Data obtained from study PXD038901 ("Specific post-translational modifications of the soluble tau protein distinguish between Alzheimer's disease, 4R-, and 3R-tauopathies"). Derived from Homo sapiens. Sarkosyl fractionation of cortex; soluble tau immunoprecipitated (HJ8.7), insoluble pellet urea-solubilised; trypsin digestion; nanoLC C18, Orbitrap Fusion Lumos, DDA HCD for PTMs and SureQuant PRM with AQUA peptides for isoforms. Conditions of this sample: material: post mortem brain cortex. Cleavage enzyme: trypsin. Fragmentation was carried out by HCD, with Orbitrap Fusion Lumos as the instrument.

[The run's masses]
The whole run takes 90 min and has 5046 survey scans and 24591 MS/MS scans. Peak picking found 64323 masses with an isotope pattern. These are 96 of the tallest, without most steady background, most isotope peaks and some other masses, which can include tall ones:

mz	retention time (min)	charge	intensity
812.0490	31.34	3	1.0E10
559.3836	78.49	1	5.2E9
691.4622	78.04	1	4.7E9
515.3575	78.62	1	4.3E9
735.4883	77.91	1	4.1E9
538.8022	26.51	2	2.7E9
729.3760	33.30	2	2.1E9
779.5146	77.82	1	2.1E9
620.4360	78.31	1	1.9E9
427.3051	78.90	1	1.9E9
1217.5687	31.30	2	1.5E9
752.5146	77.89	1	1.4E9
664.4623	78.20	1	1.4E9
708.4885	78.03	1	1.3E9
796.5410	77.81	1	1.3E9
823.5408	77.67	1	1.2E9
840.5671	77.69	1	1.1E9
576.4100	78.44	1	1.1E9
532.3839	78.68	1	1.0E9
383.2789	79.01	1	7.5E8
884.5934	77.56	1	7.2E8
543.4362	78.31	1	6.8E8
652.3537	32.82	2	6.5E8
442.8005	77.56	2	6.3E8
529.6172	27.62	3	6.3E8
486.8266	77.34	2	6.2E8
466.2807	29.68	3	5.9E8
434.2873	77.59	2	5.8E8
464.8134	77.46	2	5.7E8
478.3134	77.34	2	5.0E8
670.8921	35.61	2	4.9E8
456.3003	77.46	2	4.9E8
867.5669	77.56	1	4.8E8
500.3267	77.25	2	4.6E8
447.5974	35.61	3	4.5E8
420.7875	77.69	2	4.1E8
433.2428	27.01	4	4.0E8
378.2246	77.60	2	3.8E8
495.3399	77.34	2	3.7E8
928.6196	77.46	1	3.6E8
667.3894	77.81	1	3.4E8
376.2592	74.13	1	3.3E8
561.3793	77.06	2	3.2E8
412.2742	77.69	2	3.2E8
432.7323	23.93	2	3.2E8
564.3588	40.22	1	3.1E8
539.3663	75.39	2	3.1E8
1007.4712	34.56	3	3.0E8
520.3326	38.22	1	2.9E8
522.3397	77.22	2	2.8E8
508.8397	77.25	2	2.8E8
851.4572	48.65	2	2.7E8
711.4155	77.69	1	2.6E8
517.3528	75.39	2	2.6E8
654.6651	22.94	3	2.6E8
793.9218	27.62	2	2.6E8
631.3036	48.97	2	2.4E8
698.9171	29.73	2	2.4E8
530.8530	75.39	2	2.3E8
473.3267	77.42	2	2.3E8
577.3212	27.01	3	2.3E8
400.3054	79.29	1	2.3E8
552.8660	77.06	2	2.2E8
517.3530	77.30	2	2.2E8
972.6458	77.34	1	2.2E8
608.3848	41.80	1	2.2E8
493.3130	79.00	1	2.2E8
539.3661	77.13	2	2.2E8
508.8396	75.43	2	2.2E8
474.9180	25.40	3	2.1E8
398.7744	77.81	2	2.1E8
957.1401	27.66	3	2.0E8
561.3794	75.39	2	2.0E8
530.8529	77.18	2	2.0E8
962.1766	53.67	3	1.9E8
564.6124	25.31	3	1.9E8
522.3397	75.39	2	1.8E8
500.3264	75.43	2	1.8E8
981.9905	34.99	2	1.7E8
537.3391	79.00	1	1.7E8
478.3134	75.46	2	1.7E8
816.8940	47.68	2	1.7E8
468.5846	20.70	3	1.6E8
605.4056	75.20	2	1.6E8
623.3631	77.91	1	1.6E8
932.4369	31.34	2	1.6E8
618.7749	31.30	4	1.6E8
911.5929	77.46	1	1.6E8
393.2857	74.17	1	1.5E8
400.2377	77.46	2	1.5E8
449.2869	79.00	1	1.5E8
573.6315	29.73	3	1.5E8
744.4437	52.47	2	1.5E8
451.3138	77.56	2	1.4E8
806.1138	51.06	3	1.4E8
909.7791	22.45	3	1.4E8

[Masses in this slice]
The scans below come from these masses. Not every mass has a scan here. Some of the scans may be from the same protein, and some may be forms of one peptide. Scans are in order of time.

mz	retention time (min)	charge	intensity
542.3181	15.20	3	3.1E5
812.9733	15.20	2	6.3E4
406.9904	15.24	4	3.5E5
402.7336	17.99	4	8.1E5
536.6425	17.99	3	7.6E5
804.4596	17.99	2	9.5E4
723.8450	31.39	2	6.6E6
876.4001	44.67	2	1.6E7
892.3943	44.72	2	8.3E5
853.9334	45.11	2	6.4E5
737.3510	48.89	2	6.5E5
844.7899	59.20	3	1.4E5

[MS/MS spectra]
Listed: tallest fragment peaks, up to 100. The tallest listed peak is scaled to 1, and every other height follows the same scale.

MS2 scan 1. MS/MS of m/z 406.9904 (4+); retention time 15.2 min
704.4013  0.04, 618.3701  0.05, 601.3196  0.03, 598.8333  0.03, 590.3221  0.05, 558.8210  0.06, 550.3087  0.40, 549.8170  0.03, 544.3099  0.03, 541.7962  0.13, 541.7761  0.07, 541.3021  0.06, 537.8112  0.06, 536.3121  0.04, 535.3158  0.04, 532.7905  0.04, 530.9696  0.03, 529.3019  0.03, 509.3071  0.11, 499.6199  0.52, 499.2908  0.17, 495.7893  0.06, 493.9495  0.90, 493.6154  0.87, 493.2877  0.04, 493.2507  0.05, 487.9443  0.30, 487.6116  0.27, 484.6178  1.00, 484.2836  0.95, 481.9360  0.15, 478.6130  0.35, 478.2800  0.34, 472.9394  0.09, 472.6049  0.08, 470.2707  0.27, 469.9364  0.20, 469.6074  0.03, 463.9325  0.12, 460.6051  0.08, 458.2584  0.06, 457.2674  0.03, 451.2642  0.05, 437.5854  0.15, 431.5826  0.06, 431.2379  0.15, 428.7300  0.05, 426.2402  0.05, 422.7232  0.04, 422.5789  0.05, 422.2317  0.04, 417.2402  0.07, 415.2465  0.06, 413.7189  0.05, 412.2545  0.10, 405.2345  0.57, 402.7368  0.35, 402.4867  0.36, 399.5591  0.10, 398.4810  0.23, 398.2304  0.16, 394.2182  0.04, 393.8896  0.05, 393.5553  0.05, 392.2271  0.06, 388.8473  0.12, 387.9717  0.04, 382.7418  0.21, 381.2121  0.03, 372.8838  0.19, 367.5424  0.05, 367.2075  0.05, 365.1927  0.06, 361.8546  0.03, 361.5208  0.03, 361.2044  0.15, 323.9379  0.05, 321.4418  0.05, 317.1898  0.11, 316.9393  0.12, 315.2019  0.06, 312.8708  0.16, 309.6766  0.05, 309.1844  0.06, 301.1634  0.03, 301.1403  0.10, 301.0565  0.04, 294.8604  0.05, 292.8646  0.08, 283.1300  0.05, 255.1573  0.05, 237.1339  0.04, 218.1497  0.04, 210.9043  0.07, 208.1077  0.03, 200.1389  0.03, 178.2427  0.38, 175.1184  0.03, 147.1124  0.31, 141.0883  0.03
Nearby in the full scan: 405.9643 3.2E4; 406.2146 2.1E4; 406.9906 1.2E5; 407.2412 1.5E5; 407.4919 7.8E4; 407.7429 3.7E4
ID: QPRPRPEVRPPPAK (99%)
Labelled peaks:
m/z 147.1124: y1
m/z 218.1497: y2
m/z 315.2019: y3
m/z 412.2545: y4
m/z 509.3071: y5
m/z 255.1573: y5++
m/z 382.7418: y7++
m/z 495.7893: y9++
m/z 415.2465: y11+++
m/z 431.2379: b7++
m/z 558.8210: b9++
m/z 372.8838: b9+++
m/z 405.2345: b10+++
m/z 437.5854: b11+++
m/z 704.4013: b12++
m/z 469.9364: b12+++
m/z 493.6154: b13+++
m/z 200.1389: y2-H2O
m/z 208.1077: b2-H2O
m/z 365.1927: b3-NH3
m/z 309.1844: b5-H2O++
m/z 309.6766: b5-NH3++
m/z 422.2317: b7-H2O++
m/z 422.7232: b7-NH3++
m/z 549.8170: b9-H2O++
m/z 550.3087: b9-NH3++
m/z 598.8333: b10-NH3++
m/z 402.4867: prec-H2O++++
m/z 402.7368: prec-NH3++++
m/z 470.2707: b12+++ isotope
m/z 493.9495: b13+++ isotope

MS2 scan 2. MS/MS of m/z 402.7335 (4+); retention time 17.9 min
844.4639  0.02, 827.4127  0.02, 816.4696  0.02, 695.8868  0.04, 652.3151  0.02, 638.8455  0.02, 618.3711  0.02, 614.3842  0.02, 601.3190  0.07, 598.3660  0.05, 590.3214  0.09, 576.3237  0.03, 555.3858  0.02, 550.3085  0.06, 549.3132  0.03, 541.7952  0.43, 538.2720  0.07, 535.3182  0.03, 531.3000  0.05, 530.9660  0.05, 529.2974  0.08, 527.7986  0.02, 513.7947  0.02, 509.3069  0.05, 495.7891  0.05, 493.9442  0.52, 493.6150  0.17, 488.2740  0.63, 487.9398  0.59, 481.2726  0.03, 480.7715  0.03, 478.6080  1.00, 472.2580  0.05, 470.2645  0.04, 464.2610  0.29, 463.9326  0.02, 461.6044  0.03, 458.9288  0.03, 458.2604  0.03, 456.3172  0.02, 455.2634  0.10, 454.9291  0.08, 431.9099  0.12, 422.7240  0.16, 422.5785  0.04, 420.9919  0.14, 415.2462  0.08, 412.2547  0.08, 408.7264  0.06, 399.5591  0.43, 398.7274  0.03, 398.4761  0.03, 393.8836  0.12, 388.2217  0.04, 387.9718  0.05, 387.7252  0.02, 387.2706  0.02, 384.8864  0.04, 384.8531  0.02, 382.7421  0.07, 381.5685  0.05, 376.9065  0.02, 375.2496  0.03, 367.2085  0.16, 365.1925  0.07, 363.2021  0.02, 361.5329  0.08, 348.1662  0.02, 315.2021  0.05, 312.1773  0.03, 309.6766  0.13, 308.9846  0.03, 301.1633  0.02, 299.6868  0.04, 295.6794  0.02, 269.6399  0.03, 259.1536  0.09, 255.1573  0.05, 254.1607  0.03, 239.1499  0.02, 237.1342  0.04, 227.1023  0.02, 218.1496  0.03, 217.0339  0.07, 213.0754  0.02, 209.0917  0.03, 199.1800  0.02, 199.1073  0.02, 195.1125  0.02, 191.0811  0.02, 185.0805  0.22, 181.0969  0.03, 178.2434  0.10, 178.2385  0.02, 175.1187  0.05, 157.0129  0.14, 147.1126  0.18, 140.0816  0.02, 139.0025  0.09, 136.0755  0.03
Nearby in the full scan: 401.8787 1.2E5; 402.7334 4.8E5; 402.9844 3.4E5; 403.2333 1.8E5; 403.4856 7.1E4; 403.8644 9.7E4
Compared with scan 1, this peptide measures about 17.03 Da lighter. The peaks in common include scan 1's y2, y3, y4, y5, y5++, y7++, y9++ and y11+++. Moved by the same mass, divided by the ion's charge: scan 1's b7++ to 422.7240, b9++ to 550.3085, b9+++ to 367.2085, b10+++ to 399.5591, b11+++ to 431.9099.
ID: [Gln->pyro-Glu]-QPRPRPEVRPPPAK (99%)
Labelled peaks:
m/z 147.1126: y1
m/z 218.1496: y2
m/z 315.2021: y3
m/z 412.2547: y4
m/z 509.3069: y5
m/z 255.1573: y5++
m/z 382.7421: y7++
m/z 495.7891: y9++
m/z 415.2462: y11+++
m/z 209.0917: b2
m/z 365.1925: b3
m/z 309.6766: b5++
m/z 422.7240: b7++
m/z 472.2580: b8++
m/z 550.3085: b9++
m/z 367.2085: b9+++
m/z 399.5591: b10+++
m/z 431.9099: b11+++
m/z 695.8868: b12++
m/z 464.2610: b12+++
m/z 487.9398: b13+++
m/z 191.0811: b2-H2O
m/z 348.1662: b3-NH3
m/z 601.3190: b5-NH3
m/z 301.1633: b5-NH3++
m/z 827.4127: b7-NH3
m/z 541.7952: b9-NH3++
m/z 590.3214: b10-NH3++
m/z 638.8455: b11-NH3++
m/z 181.0969: a2
m/z 398.4761: prec-NH3++++
m/z 195.1125: PP internal
m/z 199.1073: PE-CO internal
m/z 227.1023: PE internal
m/z 254.1607: PR internal
m/z 363.2021: PPPA internal
m/z 398.7274: prec-NH3++++ isotope
m/z 488.2740: b13+++ isotope

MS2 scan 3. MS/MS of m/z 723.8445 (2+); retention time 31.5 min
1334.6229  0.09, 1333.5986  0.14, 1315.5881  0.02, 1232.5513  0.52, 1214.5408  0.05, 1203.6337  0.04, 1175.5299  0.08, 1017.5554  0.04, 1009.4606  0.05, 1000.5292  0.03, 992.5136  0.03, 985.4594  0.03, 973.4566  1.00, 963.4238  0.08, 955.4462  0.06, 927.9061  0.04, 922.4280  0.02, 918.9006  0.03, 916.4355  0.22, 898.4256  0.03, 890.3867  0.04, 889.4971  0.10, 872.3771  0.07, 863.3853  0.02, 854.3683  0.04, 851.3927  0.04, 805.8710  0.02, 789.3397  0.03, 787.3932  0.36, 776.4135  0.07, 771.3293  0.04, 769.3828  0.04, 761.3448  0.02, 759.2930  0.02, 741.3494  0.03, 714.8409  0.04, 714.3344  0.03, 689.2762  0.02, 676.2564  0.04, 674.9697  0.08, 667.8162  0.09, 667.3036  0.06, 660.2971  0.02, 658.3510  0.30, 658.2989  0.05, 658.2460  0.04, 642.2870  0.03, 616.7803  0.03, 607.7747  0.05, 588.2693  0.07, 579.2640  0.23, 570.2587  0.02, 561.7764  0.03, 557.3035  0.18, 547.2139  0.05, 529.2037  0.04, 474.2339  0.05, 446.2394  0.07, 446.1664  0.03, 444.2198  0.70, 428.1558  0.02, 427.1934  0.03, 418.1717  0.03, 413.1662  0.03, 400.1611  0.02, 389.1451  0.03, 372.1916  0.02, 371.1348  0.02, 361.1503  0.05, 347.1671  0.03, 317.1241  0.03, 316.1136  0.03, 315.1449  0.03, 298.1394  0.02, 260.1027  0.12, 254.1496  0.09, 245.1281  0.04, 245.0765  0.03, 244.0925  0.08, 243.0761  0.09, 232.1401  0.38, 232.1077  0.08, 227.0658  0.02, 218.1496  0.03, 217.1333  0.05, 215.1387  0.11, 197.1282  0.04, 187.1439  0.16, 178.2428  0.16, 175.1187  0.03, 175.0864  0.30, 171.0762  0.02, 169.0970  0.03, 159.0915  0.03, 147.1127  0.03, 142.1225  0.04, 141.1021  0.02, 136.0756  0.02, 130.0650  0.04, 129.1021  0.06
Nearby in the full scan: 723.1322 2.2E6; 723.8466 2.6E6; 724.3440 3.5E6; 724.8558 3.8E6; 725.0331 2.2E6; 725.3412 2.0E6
ID: ITGW[Oxidation]GEETLPDGR (90%)
Labelled peaks:
m/z 175.1187: y1
m/z 232.1401: y2
m/z 347.1671: y3
m/z 444.2198: y4
m/z 557.3035: y5
m/z 658.3510: y6
m/z 787.3932: y7
m/z 916.4355: y8
m/z 973.4566: y9
m/z 1175.5299: y10
m/z 588.2693: y10++
m/z 1232.5513: y11
m/z 616.7803: y11++
m/z 1333.5986: y12
m/z 667.3036: y12++
m/z 215.1387: b2
m/z 474.2339: b4
m/z 660.2971: b6
m/z 789.3397: b7
m/z 890.3867: b8
m/z 427.1934: y4-NH3
m/z 769.3828: y7-H2O
m/z 898.4256: y8-H2O
m/z 955.4462: y9-H2O
m/z 579.2640: y10-H2O++
m/z 1214.5408: y11-H2O
m/z 607.7747: y11-H2O++
m/z 1315.5881: y12-H2O
m/z 658.2989: y12-H2O++
m/z 197.1282: b2-H2O
m/z 254.1496: b3-H2O
m/z 642.2870: b6-H2O
m/z 771.3293: b7-H2O
m/z 872.3771: b8-H2O
m/z 985.4594: b9-H2O
m/z 187.1439: a2
m/z 446.2394: a4
m/z 761.3448: a7
m/z 714.8409: prec-H2O++
m/z 232.1077: GW[Oxidation]-CO internal
m/z 260.1027: GW[Oxidation] internal
m/z 316.1136: GEE internal
m/z 317.1241: GW[Oxidation]G internal
m/z 361.1503: TGW[Oxidation] internal
m/z 371.1348: W[Oxidation]GE-H2O internal
m/z 389.1451: W[Oxidation]GE internal
m/z 418.1717: TGW[Oxidation]G internal
m/z 446.1664: GW[Oxidation]GE internal
m/z 159.0915: immonium W

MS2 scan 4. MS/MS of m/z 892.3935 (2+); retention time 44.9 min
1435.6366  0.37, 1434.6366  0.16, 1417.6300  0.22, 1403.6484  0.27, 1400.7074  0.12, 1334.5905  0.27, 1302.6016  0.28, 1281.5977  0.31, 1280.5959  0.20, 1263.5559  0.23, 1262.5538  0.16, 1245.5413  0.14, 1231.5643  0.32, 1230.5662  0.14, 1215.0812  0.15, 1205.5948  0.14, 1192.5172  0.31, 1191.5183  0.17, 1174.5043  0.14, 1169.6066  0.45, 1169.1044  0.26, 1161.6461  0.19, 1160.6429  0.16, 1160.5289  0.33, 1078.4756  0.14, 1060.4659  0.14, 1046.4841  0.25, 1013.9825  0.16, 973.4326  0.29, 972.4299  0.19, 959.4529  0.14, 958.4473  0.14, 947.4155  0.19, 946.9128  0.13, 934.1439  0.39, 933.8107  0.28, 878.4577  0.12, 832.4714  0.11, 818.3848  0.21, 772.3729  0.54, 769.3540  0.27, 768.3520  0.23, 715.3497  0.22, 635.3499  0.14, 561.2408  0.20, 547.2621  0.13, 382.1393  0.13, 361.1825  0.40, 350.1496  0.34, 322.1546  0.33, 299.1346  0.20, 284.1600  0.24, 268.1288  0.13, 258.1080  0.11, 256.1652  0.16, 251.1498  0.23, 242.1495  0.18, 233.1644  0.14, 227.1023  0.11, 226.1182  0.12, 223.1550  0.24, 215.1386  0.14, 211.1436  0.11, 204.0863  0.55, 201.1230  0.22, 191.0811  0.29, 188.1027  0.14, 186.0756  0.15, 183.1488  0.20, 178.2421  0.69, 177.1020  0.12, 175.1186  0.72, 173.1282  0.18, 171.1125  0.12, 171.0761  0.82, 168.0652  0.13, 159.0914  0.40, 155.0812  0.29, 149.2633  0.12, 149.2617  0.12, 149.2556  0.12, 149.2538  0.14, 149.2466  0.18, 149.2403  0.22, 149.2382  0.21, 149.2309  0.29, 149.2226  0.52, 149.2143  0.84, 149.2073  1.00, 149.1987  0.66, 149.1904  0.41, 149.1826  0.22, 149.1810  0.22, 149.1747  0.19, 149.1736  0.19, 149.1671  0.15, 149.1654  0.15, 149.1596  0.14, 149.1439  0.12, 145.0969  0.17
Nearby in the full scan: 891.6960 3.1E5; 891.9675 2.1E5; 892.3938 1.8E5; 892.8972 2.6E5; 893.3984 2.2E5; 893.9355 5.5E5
ID: YWTAANSW[Dioxidation]GPAWGER (45%)
Labelled peaks:
m/z 175.1186: y1
m/z 361.1825: y3
m/z 547.2621: y4
m/z 715.3497: y6
m/z 772.3729: y7
m/z 1191.5183: y10
m/z 1262.5538: y11
m/z 1434.6366: y13
m/z 350.1496: b2
m/z 972.4299: y8-H2O
m/z 322.1546: a2
m/z 159.0914: immonium W
m/z 1263.5559: y11 isotope

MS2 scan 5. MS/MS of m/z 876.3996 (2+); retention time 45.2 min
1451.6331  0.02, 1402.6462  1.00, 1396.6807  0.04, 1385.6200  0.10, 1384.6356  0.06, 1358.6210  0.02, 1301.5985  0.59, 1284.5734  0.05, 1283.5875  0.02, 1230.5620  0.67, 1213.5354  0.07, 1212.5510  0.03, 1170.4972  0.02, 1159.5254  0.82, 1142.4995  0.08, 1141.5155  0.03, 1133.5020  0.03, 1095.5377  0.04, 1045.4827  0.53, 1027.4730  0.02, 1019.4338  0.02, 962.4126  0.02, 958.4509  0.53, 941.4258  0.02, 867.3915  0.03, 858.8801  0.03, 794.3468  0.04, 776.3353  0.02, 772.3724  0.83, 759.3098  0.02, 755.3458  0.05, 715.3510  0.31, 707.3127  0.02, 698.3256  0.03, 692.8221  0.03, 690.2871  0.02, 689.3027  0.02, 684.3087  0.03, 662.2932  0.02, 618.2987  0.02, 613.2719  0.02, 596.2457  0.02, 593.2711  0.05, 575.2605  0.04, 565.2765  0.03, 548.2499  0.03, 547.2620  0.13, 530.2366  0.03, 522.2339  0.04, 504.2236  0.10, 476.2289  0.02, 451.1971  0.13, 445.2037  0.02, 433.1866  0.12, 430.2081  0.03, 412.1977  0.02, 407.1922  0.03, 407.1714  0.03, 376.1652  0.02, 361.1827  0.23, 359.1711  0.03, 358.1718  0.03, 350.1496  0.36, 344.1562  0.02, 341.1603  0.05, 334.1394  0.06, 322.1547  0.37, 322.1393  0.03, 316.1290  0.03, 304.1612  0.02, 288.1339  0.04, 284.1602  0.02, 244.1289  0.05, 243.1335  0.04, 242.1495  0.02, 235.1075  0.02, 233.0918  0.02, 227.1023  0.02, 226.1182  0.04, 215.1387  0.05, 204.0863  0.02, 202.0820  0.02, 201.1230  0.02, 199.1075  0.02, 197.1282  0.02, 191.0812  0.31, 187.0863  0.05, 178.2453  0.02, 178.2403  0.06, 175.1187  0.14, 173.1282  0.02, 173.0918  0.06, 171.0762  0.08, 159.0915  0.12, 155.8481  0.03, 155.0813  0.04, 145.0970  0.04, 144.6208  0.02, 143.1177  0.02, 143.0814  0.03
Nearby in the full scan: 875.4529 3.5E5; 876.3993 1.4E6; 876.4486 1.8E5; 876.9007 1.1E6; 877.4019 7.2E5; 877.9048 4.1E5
ID: YWTAANSWGPAWGER (99%)
Labelled peaks:
m/z 175.1187: y1
m/z 304.1612: y2
m/z 361.1827: y3
m/z 547.2620: y4
m/z 618.2987: y5
m/z 715.3510: y6
m/z 772.3724: y7
m/z 958.4509: y8
m/z 1045.4827: y9
m/z 1159.5254: y10
m/z 1230.5620: y11
m/z 1301.5985: y12
m/z 1402.6462: y13
m/z 350.1496: b2
m/z 451.1971: b3
m/z 522.2339: b4
m/z 593.2711: b5
m/z 707.3127: b6
m/z 794.3468: b7
m/z 344.1562: y3-NH3
m/z 530.2366: y4-NH3
m/z 698.3256: y6-NH3
m/z 755.3458: y7-NH3
m/z 941.4258: y8-NH3
m/z 1027.4730: y9-H2O
m/z 1141.5155: y10-H2O
m/z 1142.4995: y10-NH3
m/z 1212.5510: y11-H2O
m/z 1213.5354: y11-NH3
m/z 1283.5875: y12-H2O
m/z 1284.5734: y12-NH3
m/z 1384.6356: y13-H2O
m/z 1385.6200: y13-NH3
m/z 692.8221: y13-H2O++
m/z 433.1866: b3-H2O
m/z 504.2236: b4-H2O
m/z 575.2605: b5-H2O
m/z 689.3027: b6-H2O
m/z 690.2871: b6-NH3
m/z 776.3353: b7-H2O
m/z 962.4126: b8-H2O
m/z 1019.4338: b9-H2O
m/z 322.1547: a2
m/z 565.2765: a5
m/z 867.3915: prec-H2O++
m/z 143.0814: AA internal
m/z 145.0970: TA-CO internal
m/z 155.0813: GP internal
m/z 173.0918: TA internal
m/z 202.0820: NS internal
m/z 226.1182: GPA internal
m/z 244.1289: TAA internal
m/z 288.1339: WT internal
m/z 341.1603: WGP internal
m/z 358.1718: TAAN internal
m/z 359.1711: WTA internal
m/z 412.1977: WGPA internal
m/z 430.2081: WTAA internal
m/z 159.0915: immonium W

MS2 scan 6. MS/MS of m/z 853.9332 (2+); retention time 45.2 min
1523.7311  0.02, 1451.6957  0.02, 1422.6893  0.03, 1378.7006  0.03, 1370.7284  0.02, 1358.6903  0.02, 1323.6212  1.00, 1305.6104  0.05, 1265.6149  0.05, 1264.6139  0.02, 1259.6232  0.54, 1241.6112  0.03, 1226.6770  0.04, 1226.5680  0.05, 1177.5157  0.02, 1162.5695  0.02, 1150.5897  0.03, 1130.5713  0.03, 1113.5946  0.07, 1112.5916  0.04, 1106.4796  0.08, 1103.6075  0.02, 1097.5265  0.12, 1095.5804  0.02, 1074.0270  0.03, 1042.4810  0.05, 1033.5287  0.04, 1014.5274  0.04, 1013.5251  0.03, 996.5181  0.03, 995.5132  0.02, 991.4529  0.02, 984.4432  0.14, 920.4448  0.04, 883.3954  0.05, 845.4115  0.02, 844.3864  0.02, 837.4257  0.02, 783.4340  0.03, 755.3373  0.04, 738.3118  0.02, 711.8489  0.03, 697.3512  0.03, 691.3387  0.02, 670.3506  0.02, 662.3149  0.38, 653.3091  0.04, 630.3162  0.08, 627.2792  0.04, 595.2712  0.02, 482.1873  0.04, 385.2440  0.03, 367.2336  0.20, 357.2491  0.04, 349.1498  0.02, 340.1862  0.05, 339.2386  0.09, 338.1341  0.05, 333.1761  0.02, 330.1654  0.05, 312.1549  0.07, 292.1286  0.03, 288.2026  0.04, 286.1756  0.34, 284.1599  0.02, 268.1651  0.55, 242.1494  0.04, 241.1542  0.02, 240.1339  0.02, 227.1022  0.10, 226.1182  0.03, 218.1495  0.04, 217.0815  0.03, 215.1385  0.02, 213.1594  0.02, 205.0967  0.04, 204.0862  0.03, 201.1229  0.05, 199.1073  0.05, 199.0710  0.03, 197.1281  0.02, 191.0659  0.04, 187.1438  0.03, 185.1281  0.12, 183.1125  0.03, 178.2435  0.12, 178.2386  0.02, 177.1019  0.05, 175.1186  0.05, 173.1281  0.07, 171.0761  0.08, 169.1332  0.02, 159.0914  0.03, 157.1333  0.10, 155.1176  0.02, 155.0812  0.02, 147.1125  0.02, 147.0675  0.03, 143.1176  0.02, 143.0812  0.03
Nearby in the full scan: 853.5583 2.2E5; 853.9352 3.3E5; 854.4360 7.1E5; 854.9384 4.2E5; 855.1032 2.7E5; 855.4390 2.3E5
ID: ESLLDGGNKVVISGFGD (85%)
Labelled peaks:
m/z 191.0659: y2
m/z 338.1341: y3
m/z 482.1873: y5
m/z 595.2712: y6
m/z 1264.6139: y13
m/z 217.0815: b2
m/z 330.1654: b3
m/z 1013.5251: b10
m/z 1112.5916: b11
m/z 199.0710: b2-H2O
m/z 312.1549: b3-H2O
m/z 995.5132: b10-H2O
m/z 845.4115: prec-NH3++
m/z 996.5181: b10-H2O isotope

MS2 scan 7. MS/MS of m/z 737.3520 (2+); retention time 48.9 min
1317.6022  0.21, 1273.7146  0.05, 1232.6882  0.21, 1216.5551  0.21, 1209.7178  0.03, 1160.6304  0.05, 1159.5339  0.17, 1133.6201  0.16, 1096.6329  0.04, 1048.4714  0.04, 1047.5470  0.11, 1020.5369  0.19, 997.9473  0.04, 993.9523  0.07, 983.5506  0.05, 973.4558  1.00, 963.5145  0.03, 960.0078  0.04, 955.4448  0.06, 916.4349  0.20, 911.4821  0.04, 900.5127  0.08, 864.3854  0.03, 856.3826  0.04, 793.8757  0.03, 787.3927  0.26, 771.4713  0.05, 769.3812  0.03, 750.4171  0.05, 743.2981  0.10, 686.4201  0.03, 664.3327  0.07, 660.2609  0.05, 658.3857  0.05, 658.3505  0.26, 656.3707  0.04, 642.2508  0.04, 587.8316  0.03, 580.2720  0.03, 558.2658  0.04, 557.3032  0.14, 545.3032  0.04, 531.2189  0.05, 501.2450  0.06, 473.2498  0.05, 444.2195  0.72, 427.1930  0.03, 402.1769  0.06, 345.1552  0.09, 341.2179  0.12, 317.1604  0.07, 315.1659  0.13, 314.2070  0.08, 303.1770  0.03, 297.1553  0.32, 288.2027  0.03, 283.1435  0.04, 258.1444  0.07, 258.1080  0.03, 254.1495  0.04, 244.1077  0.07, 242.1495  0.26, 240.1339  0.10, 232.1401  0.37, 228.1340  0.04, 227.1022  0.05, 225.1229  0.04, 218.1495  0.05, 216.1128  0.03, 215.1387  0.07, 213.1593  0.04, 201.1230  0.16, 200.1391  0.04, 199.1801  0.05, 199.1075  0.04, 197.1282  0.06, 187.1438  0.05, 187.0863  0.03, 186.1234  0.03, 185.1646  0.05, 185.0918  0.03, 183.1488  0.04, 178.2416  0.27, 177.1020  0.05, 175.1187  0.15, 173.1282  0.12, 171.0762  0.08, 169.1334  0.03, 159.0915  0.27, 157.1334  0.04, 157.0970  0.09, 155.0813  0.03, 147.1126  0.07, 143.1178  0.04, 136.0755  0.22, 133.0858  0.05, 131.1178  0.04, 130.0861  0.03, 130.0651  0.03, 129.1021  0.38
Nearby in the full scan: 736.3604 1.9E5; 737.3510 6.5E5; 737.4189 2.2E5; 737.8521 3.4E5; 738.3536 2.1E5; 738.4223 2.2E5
Against scan 3, this peptide measures about 27.01 Da heavier. The peaks in common include scan 3's y1, y2, y4, y5, y6, y7, y8 and y9. Shifted by that mass: scan 3's b4 to 501.2450.
ID: [Carbamyl]-ITGWGEETLPDGR (90%)
Labelled peaks:
m/z 175.1187: y1
m/z 232.1401: y2
m/z 444.2195: y4
m/z 557.3032: y5
m/z 658.3505: y6
m/z 787.3927: y7
m/z 916.4349: y8
m/z 973.4558: y9
m/z 1159.5339: y10
m/z 580.2720: y10++
m/z 1216.5551: y11
m/z 1317.6022: y12
m/z 157.0970: b1
m/z 258.1444: b2
m/z 315.1659: b3
m/z 501.2450: b4
m/z 558.2658: b5
m/z 427.1930: y4-NH3
m/z 769.3812: y7-H2O
m/z 955.4448: y9-H2O
m/z 240.1339: b2-H2O
m/z 297.1553: b3-H2O
m/z 129.1021: a1
m/z 473.2498: a4
m/z 187.1438: TL-CO internal
m/z 197.1282: TL-H2O internal
m/z 215.1387: TL internal
m/z 216.1128: GW-CO internal
m/z 244.1077: GW internal
m/z 345.1552: TGW internal
m/z 402.1769: TGWG internal
m/z 159.0915: immonium W

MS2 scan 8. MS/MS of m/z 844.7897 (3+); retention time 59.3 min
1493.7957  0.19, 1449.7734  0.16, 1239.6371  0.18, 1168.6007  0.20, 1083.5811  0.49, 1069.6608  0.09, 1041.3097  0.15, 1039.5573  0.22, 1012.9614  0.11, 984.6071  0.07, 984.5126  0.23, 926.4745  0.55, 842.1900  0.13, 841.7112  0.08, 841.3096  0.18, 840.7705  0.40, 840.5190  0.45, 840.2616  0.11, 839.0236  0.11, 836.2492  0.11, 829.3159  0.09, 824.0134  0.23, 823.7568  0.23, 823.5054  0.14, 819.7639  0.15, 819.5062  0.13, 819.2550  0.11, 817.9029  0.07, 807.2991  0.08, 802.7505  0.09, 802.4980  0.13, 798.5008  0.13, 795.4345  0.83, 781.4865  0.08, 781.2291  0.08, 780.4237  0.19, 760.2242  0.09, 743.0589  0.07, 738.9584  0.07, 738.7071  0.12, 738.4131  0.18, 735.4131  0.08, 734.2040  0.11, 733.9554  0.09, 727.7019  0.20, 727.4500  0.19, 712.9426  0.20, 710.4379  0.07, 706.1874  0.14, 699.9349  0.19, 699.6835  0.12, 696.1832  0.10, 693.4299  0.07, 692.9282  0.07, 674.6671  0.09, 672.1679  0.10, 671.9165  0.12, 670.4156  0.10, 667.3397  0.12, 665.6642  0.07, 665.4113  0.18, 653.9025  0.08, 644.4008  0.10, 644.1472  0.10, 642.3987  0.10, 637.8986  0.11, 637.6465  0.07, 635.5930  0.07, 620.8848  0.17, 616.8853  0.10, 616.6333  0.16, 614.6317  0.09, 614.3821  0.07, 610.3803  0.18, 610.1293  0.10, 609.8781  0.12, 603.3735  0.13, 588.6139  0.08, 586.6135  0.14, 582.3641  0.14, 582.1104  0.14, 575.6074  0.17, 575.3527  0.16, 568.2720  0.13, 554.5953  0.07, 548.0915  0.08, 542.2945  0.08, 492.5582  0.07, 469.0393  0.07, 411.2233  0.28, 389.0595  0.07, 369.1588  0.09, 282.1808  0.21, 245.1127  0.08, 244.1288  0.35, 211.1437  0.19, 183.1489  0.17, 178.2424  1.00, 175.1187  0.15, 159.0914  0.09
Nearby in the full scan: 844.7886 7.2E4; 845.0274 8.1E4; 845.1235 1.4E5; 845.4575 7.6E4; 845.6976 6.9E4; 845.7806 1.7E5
ID: [Gln->pyro-Glu]-QDNKVVIGFVPLAEIMGYSTVLR (99%)
Labelled peaks:
m/z 175.1187: y1
m/z 575.3527: y5
m/z 738.4131: y6
m/z 795.4345: y7
m/z 926.4745: y8
m/z 1039.5573: y9
m/z 1168.6007: y10
m/z 1239.6371: y11
m/z 1449.7734: y13
m/z 568.2720: b5
m/z 667.3397: b6
m/z 780.4237: b7
m/z 984.5126: b9
m/z 1083.5811: b10
m/z 542.2945: b10++
m/z 1493.7957: b14
m/z 282.1808: PLA internal
m/z 411.2233: PLAE internal

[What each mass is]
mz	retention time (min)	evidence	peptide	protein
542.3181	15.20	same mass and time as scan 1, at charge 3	QPRPRPEVRPPPAK	MOBP
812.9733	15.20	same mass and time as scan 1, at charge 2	QPRPRPEVRPPPAK	MOBP
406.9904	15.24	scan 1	QPRPRPEVRPPPAK	MOBP
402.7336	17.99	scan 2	[Gln->pyro-Glu]-QPRPRPEVRPPPAK	MOBP
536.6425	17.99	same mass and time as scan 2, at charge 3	[Gln->pyro-Glu]-QPRPRPEVRPPPAK	MOBP
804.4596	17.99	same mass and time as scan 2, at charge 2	[Gln->pyro-Glu]-QPRPRPEVRPPPAK	MOBP
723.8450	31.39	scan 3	ITGW[Oxidation]GEETLPDGR	TINAGL1
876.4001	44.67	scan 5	YWTAANSWGPAWGER	TINAGL1
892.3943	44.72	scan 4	YWTAANSW[Dioxidation]GPAWGER (only a guess)	TINAGL1, if the peptide is right
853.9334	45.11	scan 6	ESLLDGGNKVVISGFGD	AGRN
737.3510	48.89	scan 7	[Carbamyl]-ITGWGEETLPDGR	TINAGL1
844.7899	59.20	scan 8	[Gln->pyro-Glu]-QDNKVVIGFVPLAEIMGYSTVLR	GFM2

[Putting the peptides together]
- Scans 3, 5 and 7: 2 peptides of Tubulointerstitial nephritis antigen-like (TINAGL1, Q9GZM7). These scans cover residues 404-416 and 420-434 of its 467 residues. Scan 4 may belong here too.